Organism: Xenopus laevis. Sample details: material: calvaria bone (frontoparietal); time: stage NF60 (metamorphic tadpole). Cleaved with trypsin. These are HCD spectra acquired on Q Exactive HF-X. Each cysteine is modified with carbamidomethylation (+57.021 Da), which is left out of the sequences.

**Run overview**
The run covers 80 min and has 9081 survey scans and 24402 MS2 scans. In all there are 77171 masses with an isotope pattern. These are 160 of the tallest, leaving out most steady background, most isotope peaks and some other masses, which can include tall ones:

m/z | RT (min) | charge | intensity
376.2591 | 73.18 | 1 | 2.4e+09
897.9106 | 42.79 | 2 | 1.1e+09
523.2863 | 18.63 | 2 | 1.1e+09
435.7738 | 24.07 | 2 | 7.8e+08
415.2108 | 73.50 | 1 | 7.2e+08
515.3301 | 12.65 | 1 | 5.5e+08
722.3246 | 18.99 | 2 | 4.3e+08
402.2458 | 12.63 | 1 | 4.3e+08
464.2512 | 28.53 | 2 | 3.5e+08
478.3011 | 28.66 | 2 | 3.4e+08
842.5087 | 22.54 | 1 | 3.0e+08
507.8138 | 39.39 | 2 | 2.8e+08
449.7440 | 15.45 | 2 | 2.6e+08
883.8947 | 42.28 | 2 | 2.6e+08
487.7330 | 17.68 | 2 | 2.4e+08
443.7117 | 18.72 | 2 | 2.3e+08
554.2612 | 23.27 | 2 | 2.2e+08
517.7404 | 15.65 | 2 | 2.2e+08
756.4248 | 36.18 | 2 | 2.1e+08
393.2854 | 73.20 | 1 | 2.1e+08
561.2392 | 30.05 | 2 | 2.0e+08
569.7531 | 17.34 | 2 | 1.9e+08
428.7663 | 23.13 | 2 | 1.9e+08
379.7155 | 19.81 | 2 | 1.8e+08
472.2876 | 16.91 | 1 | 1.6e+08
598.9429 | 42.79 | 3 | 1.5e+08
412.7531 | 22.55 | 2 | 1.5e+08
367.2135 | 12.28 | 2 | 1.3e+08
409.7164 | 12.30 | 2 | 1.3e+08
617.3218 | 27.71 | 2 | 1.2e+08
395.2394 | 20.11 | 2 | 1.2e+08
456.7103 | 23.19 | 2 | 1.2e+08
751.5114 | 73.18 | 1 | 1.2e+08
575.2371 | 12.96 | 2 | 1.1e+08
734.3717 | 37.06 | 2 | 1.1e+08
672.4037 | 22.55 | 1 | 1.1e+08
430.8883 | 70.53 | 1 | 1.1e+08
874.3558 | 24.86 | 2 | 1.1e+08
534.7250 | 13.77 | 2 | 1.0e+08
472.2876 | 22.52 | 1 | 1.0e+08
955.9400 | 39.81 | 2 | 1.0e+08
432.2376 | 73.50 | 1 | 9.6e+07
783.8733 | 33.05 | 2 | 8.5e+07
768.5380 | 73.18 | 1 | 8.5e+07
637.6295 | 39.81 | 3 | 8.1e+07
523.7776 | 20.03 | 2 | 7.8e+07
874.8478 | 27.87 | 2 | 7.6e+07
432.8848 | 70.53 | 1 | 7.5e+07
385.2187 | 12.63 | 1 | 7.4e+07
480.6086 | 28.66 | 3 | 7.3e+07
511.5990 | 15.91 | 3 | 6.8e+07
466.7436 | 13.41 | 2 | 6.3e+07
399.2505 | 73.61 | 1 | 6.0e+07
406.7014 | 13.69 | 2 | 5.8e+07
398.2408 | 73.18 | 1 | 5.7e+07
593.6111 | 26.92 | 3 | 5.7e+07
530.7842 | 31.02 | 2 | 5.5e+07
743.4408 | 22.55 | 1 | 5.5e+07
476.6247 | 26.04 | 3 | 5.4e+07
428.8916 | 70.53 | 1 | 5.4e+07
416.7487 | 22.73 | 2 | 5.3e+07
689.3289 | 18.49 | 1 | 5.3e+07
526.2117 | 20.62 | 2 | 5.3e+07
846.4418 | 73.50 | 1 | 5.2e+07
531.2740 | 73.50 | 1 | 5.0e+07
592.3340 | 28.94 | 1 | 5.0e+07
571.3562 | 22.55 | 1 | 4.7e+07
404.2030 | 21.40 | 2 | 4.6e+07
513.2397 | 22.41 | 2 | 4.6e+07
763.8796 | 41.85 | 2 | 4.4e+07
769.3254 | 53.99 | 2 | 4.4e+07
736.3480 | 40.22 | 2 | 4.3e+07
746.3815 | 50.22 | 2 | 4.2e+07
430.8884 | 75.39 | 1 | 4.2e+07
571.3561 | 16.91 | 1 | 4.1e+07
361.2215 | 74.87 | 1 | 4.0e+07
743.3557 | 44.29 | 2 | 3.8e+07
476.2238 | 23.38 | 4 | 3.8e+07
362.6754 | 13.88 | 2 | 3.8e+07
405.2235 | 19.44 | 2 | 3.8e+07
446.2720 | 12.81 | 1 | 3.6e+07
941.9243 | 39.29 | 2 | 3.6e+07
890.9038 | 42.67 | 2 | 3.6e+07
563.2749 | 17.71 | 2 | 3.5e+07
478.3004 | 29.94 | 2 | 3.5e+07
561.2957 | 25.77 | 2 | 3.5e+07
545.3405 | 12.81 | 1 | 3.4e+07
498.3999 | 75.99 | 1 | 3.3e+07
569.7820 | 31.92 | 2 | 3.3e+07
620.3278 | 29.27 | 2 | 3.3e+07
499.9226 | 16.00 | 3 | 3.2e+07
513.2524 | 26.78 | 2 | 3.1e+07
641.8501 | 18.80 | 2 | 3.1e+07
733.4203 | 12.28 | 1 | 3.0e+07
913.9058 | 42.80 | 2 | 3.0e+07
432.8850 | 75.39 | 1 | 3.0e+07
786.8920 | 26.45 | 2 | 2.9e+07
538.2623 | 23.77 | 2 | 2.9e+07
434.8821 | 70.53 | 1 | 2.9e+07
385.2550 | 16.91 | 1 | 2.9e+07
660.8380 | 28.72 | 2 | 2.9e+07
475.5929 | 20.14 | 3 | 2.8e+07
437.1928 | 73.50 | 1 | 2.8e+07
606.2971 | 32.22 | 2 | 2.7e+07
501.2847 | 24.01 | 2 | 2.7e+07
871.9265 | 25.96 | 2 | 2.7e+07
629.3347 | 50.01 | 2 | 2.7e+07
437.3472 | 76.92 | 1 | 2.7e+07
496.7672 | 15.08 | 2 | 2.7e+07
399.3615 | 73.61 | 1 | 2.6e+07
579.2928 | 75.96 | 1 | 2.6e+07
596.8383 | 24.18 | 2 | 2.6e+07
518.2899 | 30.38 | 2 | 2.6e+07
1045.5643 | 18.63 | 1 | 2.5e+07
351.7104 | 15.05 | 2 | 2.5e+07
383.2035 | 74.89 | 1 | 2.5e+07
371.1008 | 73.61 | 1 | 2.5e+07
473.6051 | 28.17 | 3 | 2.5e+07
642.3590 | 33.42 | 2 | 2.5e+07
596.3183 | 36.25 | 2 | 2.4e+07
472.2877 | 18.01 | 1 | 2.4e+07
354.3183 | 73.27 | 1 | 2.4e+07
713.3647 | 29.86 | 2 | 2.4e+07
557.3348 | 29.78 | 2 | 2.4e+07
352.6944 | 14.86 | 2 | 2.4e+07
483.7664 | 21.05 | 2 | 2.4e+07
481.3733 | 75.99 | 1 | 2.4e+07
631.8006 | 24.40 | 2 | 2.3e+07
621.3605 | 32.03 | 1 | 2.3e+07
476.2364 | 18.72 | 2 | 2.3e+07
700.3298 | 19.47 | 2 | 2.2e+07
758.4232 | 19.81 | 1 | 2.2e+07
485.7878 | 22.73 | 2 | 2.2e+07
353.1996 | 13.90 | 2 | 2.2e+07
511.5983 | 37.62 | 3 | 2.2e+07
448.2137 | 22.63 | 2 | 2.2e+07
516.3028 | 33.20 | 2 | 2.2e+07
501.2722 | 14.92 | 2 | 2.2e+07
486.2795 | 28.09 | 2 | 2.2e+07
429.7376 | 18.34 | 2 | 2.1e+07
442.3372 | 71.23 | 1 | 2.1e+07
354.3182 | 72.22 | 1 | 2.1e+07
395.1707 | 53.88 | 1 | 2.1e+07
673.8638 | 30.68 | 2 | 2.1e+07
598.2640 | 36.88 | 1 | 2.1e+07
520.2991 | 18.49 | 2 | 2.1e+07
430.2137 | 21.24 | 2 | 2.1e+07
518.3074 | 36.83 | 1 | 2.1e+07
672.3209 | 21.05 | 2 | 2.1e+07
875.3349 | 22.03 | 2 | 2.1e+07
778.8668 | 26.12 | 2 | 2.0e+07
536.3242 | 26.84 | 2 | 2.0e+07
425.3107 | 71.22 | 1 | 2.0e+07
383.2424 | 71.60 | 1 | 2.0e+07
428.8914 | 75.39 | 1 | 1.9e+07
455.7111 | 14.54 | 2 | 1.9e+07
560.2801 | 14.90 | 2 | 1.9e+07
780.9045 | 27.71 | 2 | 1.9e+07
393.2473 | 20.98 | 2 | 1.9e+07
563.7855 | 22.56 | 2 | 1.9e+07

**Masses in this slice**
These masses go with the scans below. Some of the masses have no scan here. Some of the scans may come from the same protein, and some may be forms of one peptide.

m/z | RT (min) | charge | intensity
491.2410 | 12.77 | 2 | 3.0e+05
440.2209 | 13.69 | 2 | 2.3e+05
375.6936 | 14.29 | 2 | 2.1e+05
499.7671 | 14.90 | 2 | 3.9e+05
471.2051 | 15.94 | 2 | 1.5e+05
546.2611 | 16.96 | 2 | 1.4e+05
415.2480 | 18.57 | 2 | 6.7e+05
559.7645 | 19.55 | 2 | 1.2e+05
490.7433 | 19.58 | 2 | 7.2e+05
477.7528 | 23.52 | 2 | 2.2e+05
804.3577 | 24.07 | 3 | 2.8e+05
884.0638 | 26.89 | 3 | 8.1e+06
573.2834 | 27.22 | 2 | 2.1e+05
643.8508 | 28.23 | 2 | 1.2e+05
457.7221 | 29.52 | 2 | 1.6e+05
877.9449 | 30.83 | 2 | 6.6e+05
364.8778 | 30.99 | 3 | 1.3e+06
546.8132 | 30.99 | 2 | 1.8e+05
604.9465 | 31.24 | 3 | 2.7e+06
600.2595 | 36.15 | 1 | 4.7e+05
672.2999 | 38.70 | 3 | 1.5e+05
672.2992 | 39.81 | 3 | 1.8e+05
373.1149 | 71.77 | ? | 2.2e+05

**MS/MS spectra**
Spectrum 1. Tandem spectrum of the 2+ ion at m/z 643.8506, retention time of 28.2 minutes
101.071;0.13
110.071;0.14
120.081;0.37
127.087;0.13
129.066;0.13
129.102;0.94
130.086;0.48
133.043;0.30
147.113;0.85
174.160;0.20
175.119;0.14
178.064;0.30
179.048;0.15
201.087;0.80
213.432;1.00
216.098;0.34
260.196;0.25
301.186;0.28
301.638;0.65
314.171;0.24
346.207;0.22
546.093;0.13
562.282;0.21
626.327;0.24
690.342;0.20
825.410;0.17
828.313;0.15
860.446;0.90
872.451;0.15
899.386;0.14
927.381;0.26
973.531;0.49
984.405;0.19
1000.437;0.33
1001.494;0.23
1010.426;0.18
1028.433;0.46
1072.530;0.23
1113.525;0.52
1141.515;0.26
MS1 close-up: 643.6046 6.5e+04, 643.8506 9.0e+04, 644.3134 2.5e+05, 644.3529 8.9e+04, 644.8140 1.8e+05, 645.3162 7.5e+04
Fragment matches: 147.11 [y1 +K]; 346.21 [y3 +AQ]; 562.28 [y5 +SE]; 690.34 [y6 +Q]; 860.45 [y8 +GI]; 973.53 [y9 +L]; 201.09 [b2 +EA]; 314.17 [b3 +I]; 129.10 [y1-H2O]; 130.09 [y1-NH3]; 101.07 [Imm-Q]
Call: EAILGIQSEAQK
Assignment confidence: high, 99%
Source protein: Uncharacterized protein LOC734930 isoform X1 (actn4.L, A0A8J1LGD2)

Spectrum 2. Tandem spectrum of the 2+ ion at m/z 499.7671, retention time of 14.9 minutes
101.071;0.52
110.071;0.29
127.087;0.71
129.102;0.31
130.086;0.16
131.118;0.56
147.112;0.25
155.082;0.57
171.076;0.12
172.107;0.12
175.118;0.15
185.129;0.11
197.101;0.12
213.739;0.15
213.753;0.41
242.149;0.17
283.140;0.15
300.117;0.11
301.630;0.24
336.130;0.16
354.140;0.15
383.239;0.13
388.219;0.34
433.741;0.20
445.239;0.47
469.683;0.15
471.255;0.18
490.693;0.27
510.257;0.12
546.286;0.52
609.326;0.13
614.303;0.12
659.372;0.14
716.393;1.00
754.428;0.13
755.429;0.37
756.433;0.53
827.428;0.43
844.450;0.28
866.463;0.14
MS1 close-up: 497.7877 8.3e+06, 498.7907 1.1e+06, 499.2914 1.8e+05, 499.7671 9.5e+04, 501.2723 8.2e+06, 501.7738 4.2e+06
Fragment matches: 147.11 [y1 +K]; 388.22 [y4 +PSG]; 445.24 [y5 +G]; 546.29 [y6 +T]; 659.37 [y7 +L]; 716.39 [y8 +G]; 844.45 [y9 +Q]; 471.26 [y10++ +P]; 155.08 [b2 +GP]; 283.14 [b3 +Q]; 129.10 [y1-H2O]; 130.09 [y1-NH3]; 827.43 [y9-NH3]; 127.09 [a2]; 101.07 [Imm-Q]
Call: GPQGLTGPSGK
Assignment confidence: high, 99%
Source protein: Fibrillar collagen NC1 domain-containing protein (XELAEV_18042426mg, A0A974H606)

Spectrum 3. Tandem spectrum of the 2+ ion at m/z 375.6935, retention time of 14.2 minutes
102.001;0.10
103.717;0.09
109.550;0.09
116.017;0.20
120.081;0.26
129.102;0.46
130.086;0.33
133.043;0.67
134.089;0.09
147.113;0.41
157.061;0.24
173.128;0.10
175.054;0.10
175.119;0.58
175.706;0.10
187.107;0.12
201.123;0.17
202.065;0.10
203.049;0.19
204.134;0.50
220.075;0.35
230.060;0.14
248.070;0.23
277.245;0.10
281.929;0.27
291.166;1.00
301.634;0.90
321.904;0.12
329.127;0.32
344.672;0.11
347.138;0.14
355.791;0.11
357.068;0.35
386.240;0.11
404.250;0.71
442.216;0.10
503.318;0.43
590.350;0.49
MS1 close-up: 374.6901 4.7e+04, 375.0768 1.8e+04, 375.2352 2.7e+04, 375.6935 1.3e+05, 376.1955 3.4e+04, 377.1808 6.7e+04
Fragment matches: 147.11 [y1 +K]; 204.13 [y2 +G]; 291.17 [y3 +S]; 404.25 [y4 +L]; 503.32 [y5 +V]; 590.35 [y6 +S]; 248.07 [b2 +CS]; 347.14 [b3 +V]; 129.10 [y1-H2O]; 130.09 [y1-NH3]; 187.11 [y2-NH3]; 386.24 [y4-H2O]; 230.06 [b2-H2O]; 329.13 [b3-H2O]; 442.22 [b4-H2O]; 133.04 [a1]; 220.08 [a2]; 173.13 [internal-LS-CO]; 201.12 [internal-LS]
Call: CSVLSGK
Assignment confidence: high, 99%
Source protein: Fetuin-B (hrg.L, A0A1L8G9Z5)

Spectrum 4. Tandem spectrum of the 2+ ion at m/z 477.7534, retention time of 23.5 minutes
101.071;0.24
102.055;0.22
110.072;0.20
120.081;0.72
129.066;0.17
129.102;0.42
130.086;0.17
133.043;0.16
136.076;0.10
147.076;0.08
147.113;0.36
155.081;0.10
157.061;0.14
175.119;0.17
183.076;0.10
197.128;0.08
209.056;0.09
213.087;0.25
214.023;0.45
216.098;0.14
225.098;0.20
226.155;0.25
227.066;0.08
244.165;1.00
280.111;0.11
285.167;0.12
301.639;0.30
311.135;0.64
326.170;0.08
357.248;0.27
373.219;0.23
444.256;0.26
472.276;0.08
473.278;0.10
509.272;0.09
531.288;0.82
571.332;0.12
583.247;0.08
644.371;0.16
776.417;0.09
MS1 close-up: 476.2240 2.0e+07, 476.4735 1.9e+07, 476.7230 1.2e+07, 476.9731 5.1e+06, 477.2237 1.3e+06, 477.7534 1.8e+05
Fragment matches: 175.12 [y1 +R]; 373.22 [y3 +PT]; 444.26 [y4 +A]; 531.29 [y5 +S]; 644.37 [y6 +I]; 183.08 [b2 +[Gln->pyro-Glu]-QA]; 311.14 [b3 +Q]; 155.08 [a2]; 101.07 [Imm-Q]
Call: [Gln->pyro-Glu]-QAQISAPTR
Assignment confidence: high, 99%
Source protein: Fibrillar collagen NC1 domain-containing protein (XELAEV_18042426mg, A0A974H606)

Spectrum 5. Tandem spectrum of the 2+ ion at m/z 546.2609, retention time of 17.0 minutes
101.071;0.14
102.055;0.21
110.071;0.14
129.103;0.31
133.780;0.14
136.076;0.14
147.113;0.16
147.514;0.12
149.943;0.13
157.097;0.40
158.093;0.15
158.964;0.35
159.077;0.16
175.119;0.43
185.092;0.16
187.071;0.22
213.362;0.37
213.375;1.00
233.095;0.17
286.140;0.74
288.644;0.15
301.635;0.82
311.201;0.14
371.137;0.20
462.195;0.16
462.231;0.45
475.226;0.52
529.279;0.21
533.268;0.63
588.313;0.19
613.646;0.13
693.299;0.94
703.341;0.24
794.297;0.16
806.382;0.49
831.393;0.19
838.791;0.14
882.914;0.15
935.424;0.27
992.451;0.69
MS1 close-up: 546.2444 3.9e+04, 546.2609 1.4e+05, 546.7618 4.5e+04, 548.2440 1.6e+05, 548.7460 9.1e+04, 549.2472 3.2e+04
Fragment matches: 175.12 [y1 +R]; 462.23 [y4 +GTE]; 533.27 [y5 +A]; 693.30 [y6 +C]; 806.38 [y7 +L]; 935.42 [y8 +E]; 992.45 [y9 +G]; 157.10 [b2 +VG]; 286.14 [b3 +E]; 158.09 [y1-NH3]; 129.10 [a2]; 159.08 [internal-GT]; 187.07 [internal-GE]; 102.06 [Imm-E]
Call: VGELCAGTER
Assignment confidence: high, 99%
Source protein: Vinculin (vcl.S, A0A8J0U1K5)

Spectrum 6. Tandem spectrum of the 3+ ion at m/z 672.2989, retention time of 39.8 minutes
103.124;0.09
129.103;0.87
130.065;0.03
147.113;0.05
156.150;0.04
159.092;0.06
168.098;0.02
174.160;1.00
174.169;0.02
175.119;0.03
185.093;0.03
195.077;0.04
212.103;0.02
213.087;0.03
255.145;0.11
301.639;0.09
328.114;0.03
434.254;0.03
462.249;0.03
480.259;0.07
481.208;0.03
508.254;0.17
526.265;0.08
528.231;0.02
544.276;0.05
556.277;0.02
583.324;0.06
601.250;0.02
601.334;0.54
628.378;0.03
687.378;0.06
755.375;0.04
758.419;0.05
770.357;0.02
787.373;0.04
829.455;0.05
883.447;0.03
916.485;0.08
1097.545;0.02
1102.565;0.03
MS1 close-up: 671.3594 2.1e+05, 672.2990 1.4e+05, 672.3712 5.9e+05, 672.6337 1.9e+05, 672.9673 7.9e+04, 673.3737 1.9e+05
Fragment matches: none made
Call: no peptide assigned

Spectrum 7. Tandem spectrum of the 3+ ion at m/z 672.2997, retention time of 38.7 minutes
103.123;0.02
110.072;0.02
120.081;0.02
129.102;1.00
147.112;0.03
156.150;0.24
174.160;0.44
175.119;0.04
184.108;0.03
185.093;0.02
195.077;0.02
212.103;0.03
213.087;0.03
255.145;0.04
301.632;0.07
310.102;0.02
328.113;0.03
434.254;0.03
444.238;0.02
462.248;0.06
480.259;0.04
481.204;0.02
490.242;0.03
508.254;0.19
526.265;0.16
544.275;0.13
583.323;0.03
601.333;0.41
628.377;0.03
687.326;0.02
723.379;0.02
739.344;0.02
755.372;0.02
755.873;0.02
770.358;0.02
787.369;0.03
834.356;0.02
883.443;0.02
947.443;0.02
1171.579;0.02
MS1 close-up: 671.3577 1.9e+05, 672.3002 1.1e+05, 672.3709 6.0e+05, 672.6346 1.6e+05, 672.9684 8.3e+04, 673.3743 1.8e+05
Fragment matches: 175.12 [y1 +R]; 687.33 [y5]; 834.36 [y6 +M[Oxidation]]; 947.44 [y7 +I]; 787.37 [y13++]; 212.10 [b2 +NP]; 770.36 [y6-CH4SO]; 883.44 [y7-CH4SO]; 755.37 [y13-CH4SO++]; 195.08 [b2-NH3]; 310.10 [b3-NH3]; 184.11 [a2]; 110.07 [Imm-H]; 755.87 [y13-CH4SO++ 13C]
Call: NPDDPDTVDVIM[Oxidation]HM[Oxidation]LDR
Assignment confidence: very low, 35%
Source protein: Filaggrin-2 (FLG2, Q5D862, Homo sapiens), a common contaminant, if the peptide is right

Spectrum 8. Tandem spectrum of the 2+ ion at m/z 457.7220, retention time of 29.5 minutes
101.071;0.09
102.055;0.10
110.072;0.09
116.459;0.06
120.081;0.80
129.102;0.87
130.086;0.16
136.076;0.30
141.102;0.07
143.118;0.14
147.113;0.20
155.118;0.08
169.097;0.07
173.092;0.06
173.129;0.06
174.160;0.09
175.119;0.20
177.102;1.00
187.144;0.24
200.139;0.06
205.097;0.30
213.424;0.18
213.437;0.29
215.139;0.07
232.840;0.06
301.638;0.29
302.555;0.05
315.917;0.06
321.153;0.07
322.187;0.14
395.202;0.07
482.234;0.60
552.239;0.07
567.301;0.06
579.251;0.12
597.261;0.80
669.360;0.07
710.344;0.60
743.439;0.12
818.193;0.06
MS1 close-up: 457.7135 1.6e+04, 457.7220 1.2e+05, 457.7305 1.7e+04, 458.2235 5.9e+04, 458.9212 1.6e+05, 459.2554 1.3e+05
Fragment matches: 175.12 [y1 +R]; 395.20 [y3 +GY]; 482.23 [y4 +S]; 597.26 [y5 +D]; 710.34 [y6 +L]; 205.10 [b2 +GF]; 321.15 [y2-NH3]; 579.25 [y5-H2O]; 177.10 [a2]; 120.08 [Imm-F]; 136.08 [Imm-Y]
Call: GFLDSGYR
Assignment confidence: fairly high, 90%
Source protein: Vinculin (vcl.S, A0A8J0U1K5)

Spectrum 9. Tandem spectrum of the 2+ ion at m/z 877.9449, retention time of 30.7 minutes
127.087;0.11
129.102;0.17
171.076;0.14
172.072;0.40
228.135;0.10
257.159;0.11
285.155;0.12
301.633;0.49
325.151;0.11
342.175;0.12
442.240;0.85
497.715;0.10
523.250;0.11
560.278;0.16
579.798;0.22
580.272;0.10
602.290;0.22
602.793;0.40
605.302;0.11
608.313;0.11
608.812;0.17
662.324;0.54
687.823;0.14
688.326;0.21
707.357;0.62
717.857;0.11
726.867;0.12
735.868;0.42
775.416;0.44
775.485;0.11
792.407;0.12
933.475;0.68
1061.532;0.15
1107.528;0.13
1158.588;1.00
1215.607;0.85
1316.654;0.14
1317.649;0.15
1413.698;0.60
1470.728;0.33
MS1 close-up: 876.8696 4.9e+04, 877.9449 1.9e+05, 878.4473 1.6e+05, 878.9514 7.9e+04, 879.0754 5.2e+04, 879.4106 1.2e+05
Fragment matches: 442.24 [y4]; 605.30 [y5 +Y]; 662.32 [y6 +G]; 933.48 [y9 +GTL]; 1061.53 [y10 +Q]; 1158.59 [y11 +P]; 579.80 [y11++]; 1215.61 [y12 +G]; 608.31 [y12++]; 1316.65 [y13 +T]; 1413.70 [y14 +P]; 707.36 [y14++]; 1470.73 [y15 +G]; 735.87 [y15++]; 792.41 [y16++ +L]; 172.07 [b2 +GN]; 285.16 [b3 +L]; 342.18 [b4 +G]; 726.87 [y15-H2O++]; 325.15 [b4-NH3]; 523.25 [b6-NH3]; 580.27 [b7-NH3]; 257.16 [a3]; 171.08 [internal-P[Oxidation]G]; 228.14 [internal-NL]; 608.81 [y12++ 13C]; 1317.65 [y13 13C]
Call: GNLGPTGPQGTLGYP[Oxidation]GPR
Assignment confidence: medium, 65%
Source protein: Fibrillar collagen NC1 domain-containing protein (XELAEV_18042426mg, A0A974H606), if the peptide is right

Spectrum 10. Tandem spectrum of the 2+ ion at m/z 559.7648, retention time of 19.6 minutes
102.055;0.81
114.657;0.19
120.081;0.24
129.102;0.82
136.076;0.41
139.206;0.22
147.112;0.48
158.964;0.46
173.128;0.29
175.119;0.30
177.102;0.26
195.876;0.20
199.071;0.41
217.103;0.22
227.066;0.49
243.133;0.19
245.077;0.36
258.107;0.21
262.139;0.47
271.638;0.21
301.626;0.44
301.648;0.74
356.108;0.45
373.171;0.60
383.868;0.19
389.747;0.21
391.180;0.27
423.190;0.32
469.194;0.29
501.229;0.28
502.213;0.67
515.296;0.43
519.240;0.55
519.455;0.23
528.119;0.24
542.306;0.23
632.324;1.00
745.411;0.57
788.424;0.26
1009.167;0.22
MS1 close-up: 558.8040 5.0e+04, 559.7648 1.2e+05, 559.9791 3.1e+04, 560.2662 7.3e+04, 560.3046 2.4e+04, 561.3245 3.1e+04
Fragment matches: 147.11 [y1 +K]; 262.14 [y2 +D]; 391.18 [y3 +E]; 519.24 [y4 +Q]; 632.32 [y5 +I]; 745.41 [y6 +L]; 245.08 [b2 +ED]; 129.10 [y1-H2O]; 373.17 [y3-H2O]; 501.23 [y4-H2O]; 502.21 [y4-NH3]; 227.07 [b2-H2O]; 356.11 [b3-H2O]; 469.19 [b4-H2O]; 102.06 [a1]; 243.13 [internal-EL]; 258.11 [internal-QE]
Call: EDELIQEDK
Assignment confidence: high, 99%
Source protein: Microfibrillar-associated protein 5 isoform X1 (LOC108696041, A0A8J1LAT5)

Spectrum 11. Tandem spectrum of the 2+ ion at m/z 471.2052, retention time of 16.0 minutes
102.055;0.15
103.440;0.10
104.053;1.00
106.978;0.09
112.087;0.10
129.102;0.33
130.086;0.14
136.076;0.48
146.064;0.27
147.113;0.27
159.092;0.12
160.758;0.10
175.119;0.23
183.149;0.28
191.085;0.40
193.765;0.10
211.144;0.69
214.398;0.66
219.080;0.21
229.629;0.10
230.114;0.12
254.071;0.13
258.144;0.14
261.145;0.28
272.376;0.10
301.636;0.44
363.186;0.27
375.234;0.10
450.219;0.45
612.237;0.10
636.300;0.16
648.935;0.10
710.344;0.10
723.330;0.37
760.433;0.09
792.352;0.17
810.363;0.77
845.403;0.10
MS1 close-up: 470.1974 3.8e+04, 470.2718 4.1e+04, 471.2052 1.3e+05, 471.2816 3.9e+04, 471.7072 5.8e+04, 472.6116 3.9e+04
Fragment matches: 147.11 [y1 +K]; 363.19 [y3 +SE]; 450.22 [y4 +S]; 636.30 [y5 +W]; 723.33 [y6 +S]; 810.36 [y7 +S]; 219.08 [b2 +MS]; 129.10 [y1-H2O]; 130.09 [y1-NH3]; 258.14 [y2-H2O]; 792.35 [y7-H2O]; 191.09 [a2]; 102.06 [Imm-E]; 104.05 [Imm-M]; 159.09 [Imm-W]
Call: MSSWSSEK
Assignment confidence: high, 99%
Source protein: Fibrillar collagen NC1 domain-containing protein (XELAEV_18042426mg, A0A974H606)

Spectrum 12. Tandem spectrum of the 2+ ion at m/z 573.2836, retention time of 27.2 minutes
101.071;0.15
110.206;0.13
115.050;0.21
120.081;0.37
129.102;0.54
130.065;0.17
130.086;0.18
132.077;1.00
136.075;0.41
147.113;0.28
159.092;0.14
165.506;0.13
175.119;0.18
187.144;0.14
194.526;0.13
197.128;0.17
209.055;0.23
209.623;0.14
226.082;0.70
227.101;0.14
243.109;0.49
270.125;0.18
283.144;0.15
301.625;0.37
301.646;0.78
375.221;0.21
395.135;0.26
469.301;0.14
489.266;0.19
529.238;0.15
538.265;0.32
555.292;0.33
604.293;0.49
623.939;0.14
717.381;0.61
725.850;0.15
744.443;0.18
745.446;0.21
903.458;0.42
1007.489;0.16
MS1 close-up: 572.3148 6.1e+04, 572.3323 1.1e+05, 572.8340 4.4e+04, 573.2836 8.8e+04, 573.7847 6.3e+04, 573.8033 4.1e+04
Fragment matches: 147.11 [y1 +K]; 375.22 [y3 +VE]; 489.27 [y4 +N]; 604.29 [y5 +D]; 717.38 [y6 +I]; 903.46 [y7 +W]; 243.11 [b2 +NQ]; 129.10 [y1-H2O]; 130.09 [y1-NH3]; 226.08 [b2-NH3]; 529.24 [internal-WIDN]; 101.07 [Imm-Q]; 159.09 [Imm-W]
Call: NQWIDNVEK
Assignment confidence: high, 98%
Source protein: Vinculin (vcl.S, A0A8J0U1K5)

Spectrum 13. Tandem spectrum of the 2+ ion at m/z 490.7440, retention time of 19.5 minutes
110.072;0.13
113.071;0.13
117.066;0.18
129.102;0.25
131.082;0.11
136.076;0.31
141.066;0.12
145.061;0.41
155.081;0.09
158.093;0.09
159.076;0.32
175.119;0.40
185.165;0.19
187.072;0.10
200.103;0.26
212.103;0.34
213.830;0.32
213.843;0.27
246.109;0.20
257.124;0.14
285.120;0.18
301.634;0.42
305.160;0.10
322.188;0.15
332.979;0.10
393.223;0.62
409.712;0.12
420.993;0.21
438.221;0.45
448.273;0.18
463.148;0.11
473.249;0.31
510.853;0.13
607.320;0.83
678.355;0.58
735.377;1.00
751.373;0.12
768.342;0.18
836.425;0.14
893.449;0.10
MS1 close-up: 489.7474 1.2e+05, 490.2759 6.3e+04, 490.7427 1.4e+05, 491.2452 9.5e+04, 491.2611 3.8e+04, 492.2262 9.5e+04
Fragment matches: 175.12 [y1 +R]; 322.19 [y2 +F]; 393.22 [y3 +A]; 607.32 [y5 +DV]; 678.36 [y6 +A]; 735.38 [y7 +G]; 836.43 [y8 +T]; 893.45 [y9 +G]; 145.06 [b2 +SG]; 246.11 [b3 +T]; 158.09 [y1-NH3]; 305.16 [y2-NH3]; 409.71 [y8-H2O++]; 438.22 [y9-H2O++]; 285.12 [b4-H2O]; 117.07 [a2]; 131.08 [internal-GT-CO]; 141.07 [internal-GT-H2O]; 159.08 [internal-GT]; 187.07 [internal-AD]
Call: SGTGADVAFR
Assignment confidence: high, 99%
Source protein: Fibrillar collagen NC1 domain-containing protein (XELAEV_18042426mg, A0A974H606)

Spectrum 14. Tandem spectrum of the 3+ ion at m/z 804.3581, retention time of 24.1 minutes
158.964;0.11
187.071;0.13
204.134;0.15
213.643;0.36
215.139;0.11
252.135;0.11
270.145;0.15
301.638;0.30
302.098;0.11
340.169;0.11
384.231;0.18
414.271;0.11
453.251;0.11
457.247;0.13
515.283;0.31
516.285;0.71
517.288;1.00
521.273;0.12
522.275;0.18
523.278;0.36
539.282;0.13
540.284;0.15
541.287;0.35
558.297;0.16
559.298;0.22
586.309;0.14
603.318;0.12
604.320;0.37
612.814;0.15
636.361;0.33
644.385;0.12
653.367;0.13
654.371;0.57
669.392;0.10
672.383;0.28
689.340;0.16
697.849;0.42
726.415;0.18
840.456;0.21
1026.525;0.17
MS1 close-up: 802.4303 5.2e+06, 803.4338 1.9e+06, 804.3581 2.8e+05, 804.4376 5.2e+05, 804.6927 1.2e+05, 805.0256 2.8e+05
Fragment matches: 204.13 [y2 +GK]; 414.27 [y4 +PL]; 669.39 [y7 +PTG]; 726.42 [y8 +G]; 840.46 [y9 +N]; 1026.53 [y11 +GE]; 612.81 [y13++ +PT]; 697.85 [y15++ +P[Oxidation]G]; 187.07 [b2 +GE]; 302.10 [b3 +D]; 689.34 [y15-NH3++]
Call: GEDGEQGEAGSP[Oxidation]GPTGENGPTGPLGK
Assignment confidence: low, 40%
Source protein: Fibrillar collagen NC1 domain-containing protein (XELAEV_18042426mg, A0A974H606), if the peptide is right

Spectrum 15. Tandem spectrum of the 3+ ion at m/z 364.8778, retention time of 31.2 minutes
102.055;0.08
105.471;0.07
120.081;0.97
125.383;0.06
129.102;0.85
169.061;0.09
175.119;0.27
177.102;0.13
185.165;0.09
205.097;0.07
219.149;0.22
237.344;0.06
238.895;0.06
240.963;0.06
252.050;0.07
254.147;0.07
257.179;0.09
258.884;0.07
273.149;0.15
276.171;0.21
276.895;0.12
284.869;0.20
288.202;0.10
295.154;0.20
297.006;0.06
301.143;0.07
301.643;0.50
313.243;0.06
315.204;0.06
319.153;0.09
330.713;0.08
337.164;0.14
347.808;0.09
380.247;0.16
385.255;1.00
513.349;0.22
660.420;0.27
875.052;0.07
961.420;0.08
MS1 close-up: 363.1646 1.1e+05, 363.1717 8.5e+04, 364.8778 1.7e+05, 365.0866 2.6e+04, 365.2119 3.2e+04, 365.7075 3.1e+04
Fragment matches: 175.12 [y1 +R]; 288.20 [y2 +L]; 385.26 [y3 +P]; 513.35 [y4 +K]; 257.18 [y4++]; 660.42 [y5 +F]; 330.71 [y5++]; 380.25 [y6++ +V]; 169.06 [b2-H2O]; 102.06 [a1]; 177.10 [internal-GF-CO]; 205.10 [internal-GF]; 276.17 [internal-FK]; 120.08 [Imm-F]
Call: EGFVFKPLR
Assignment confidence: high, 99%
Source protein: Fetuin-B (hrg.L, A0A1L8G9Z5)

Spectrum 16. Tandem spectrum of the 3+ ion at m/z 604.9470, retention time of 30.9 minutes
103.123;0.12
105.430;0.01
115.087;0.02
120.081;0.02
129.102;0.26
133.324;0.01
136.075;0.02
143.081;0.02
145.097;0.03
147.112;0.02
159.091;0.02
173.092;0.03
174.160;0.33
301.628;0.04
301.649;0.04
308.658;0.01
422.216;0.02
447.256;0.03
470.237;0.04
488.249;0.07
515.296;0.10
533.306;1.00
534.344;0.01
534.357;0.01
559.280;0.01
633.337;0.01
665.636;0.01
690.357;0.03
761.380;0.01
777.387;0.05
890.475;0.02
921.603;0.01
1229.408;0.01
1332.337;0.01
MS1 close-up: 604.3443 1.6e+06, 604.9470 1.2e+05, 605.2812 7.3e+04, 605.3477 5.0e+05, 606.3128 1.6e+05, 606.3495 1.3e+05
Fragment matches: none made
Call: no confident match

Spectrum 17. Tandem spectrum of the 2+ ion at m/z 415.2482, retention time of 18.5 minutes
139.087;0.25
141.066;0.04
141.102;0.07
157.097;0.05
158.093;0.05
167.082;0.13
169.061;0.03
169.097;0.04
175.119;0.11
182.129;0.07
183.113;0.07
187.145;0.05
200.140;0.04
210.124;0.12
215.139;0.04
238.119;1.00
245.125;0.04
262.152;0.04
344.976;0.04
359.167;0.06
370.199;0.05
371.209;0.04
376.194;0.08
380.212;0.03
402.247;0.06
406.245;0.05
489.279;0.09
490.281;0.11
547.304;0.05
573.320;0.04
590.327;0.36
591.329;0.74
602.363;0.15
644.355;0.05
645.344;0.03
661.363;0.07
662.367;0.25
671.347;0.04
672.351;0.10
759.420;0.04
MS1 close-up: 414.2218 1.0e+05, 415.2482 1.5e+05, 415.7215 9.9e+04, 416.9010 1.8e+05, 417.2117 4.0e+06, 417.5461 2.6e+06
Fragment matches: 175.12 [y1 +R]; 489.28 [y4 +QSV]; 602.36 [y5 +I]; 158.09 [y1-NH3]; 210.12 [b2-H2O]; 200.14 [a2]; 406.25 [precursor-H2O++]
Call: NLIQSVR
Assignment confidence: low, 50%
Lower-ranked matches: VQILSNR (very low, 15%); GAVSQLVR (very low, 5%)
More than one peptide fits the precursor and some of the fragments.

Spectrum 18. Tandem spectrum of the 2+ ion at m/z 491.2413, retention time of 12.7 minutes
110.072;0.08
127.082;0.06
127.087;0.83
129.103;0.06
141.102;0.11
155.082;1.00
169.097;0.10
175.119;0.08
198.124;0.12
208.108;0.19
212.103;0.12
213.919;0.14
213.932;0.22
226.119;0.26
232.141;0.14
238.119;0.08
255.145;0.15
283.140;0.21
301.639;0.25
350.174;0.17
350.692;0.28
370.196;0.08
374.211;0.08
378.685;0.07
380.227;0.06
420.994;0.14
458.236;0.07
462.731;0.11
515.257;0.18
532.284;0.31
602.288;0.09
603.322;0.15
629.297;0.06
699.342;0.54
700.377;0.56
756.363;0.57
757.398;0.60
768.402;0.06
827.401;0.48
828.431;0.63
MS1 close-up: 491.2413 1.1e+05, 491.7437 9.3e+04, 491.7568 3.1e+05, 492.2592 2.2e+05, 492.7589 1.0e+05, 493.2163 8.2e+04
Fragment matches: 175.12 [y1 +R]; 232.14 [y2 +G]; 458.24 [y4 +PE]; 515.26 [y5 +G]; 602.29 [y6 +S]; 699.34 [y7 +P]; 350.17 [y7++]; 756.36 [y8 +G]; 378.69 [y8++]; 827.40 [y9 +A]; 462.73 [y10++ +P]; 155.08 [b2 +GP]; 226.12 [b3 +A]; 283.14 [b4 +G]; 208.11 [b3-H2O]; 127.09 [a2]; 198.12 [a3]; 255.15 [a4]; 141.10 [internal-PA-CO]; 169.10 [internal-PA]
Call: GPAGPSGPEGR
Assignment confidence: high, 99%
Source protein: Fibrillar collagen NC1 domain-containing protein (XELAEV_18042426mg, A0A974H606)

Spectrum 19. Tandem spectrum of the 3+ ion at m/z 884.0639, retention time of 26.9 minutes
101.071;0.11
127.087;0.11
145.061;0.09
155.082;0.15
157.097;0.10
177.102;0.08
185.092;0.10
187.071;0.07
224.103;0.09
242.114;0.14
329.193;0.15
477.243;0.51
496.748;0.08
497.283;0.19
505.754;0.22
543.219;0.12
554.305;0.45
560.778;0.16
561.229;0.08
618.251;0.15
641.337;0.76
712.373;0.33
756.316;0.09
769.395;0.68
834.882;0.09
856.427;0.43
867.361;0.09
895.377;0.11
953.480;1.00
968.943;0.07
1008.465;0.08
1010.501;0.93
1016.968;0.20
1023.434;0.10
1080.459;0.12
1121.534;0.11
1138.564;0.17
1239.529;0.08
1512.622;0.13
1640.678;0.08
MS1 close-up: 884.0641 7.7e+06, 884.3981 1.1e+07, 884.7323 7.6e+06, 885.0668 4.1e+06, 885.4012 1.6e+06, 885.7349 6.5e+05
Fragment matches: none made
Call: none found

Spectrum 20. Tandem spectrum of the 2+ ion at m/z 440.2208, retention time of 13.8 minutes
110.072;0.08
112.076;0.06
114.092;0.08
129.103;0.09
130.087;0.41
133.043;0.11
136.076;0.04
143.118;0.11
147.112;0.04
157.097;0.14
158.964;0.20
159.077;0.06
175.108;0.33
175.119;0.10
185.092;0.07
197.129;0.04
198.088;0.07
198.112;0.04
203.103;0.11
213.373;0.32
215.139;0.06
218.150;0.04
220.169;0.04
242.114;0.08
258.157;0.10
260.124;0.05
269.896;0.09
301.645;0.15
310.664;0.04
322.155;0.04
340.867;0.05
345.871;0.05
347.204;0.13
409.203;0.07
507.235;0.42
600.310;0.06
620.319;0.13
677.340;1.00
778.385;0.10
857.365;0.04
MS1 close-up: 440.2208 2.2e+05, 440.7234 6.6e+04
Fragment matches: 175.12 [y1 +R]; 347.20 [y3 +TA]; 507.24 [y4 +C]; 620.32 [y5 +L]; 310.66 [y5++]; 677.34 [y6 +G]; 778.39 [y7 +T]; 203.10 [b2 +TT]; 260.12 [b3 +G]; 185.09 [b2-H2O]; 242.11 [b3-H2O]; 175.11 [a2]; 159.08 [internal-TG]; 133.04 [Imm-C(cam)]
Call: TTGLCTAR
Assignment confidence: high, 99%
Source protein: Fibrillar collagen NC1 domain-containing protein (XELAEV_18042426mg, A0A974H606)

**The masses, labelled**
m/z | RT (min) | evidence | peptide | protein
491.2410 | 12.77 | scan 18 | GPAGPSGPEGR | Fibrillar collagen NC1 domain-containing protein (A0A974H606)
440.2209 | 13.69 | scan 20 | TTGLCTAR | Fibrillar collagen NC1 domain-containing protein (A0A974H606)
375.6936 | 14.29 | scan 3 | CSVLSGK | hrg.L
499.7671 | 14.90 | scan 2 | GPQGLTGPSGK | Fibrillar collagen NC1 domain-containing protein (A0A974H606)
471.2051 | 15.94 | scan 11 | MSSWSSEK | Fibrillar collagen NC1 domain-containing protein (A0A974H606)
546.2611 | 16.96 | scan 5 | VGELCAGTER | vcl.S
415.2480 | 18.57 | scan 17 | NLIQSVR (uncertain) | -
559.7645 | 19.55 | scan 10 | EDELIQEDK | Microfibrillar-associated protein 5 isoform X1 (A0A8J1LAT5)
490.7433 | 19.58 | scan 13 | SGTGADVAFR | Fibrillar collagen NC1 domain-containing protein (A0A974H606)
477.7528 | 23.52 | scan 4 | [Gln->pyro-Glu]-QAQISAPTR | Fibrillar collagen NC1 domain-containing protein (A0A974H606)
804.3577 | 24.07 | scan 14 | GEDGEQGEAGSP[Oxidation]GPTGENGPTGPLGK (only a guess) | Fibrillar collagen NC1 domain-containing protein (A0A974H606), if the peptide is right
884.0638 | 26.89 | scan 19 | unassigned | -
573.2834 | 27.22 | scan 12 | NQWIDNVEK | vcl.S
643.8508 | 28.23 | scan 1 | EAILGIQSEAQK | actn4.L
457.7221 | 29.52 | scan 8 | GFLDSGYR | vcl.S
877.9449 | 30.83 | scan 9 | GNLGPTGPQGTLGYP[Oxidation]GPR (uncertain) | Fibrillar collagen NC1 domain-containing protein (A0A974H606), if the peptide is right
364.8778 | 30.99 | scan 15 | EGFVFKPLR | hrg.L
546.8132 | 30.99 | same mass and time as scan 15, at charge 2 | EGFVFKPLR | hrg.L
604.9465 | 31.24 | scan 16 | unassigned | -
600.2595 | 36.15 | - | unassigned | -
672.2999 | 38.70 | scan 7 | NPDDPDTVDVIM[Oxidation]HM[Oxidation]LDR (only a guess) | FLG2 of Homo sapiens, a contaminant, if the peptide is right
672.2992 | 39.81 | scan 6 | unassigned | -
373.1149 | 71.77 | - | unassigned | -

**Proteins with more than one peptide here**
- Scans 2, 4, 11, 13, 18 and 20: 6 peptides of Fibrillar collagen NC1 domain-containing protein (XELAEV_18042426mg, A0A974H606). These scans cover residues 59-66, 68-77, 81-89, 632-642, 1430-1440 and 1727-1734 of its 1873 residues. Scans 9 and 14 may belong here too.
- Scans 3 and 15: 2 peptides of Fetuin-B (hrg.L, A0A1L8G9Z5). These scans cover residues 51-59 and 90-96 of its 454 residues.
- Scans 5, 8 and 12: 3 peptides of Vinculin (vcl.S, A0A8J0U1K5). These scans cover residues 309-318, 700-708 and 816-823 of its 1145 residues.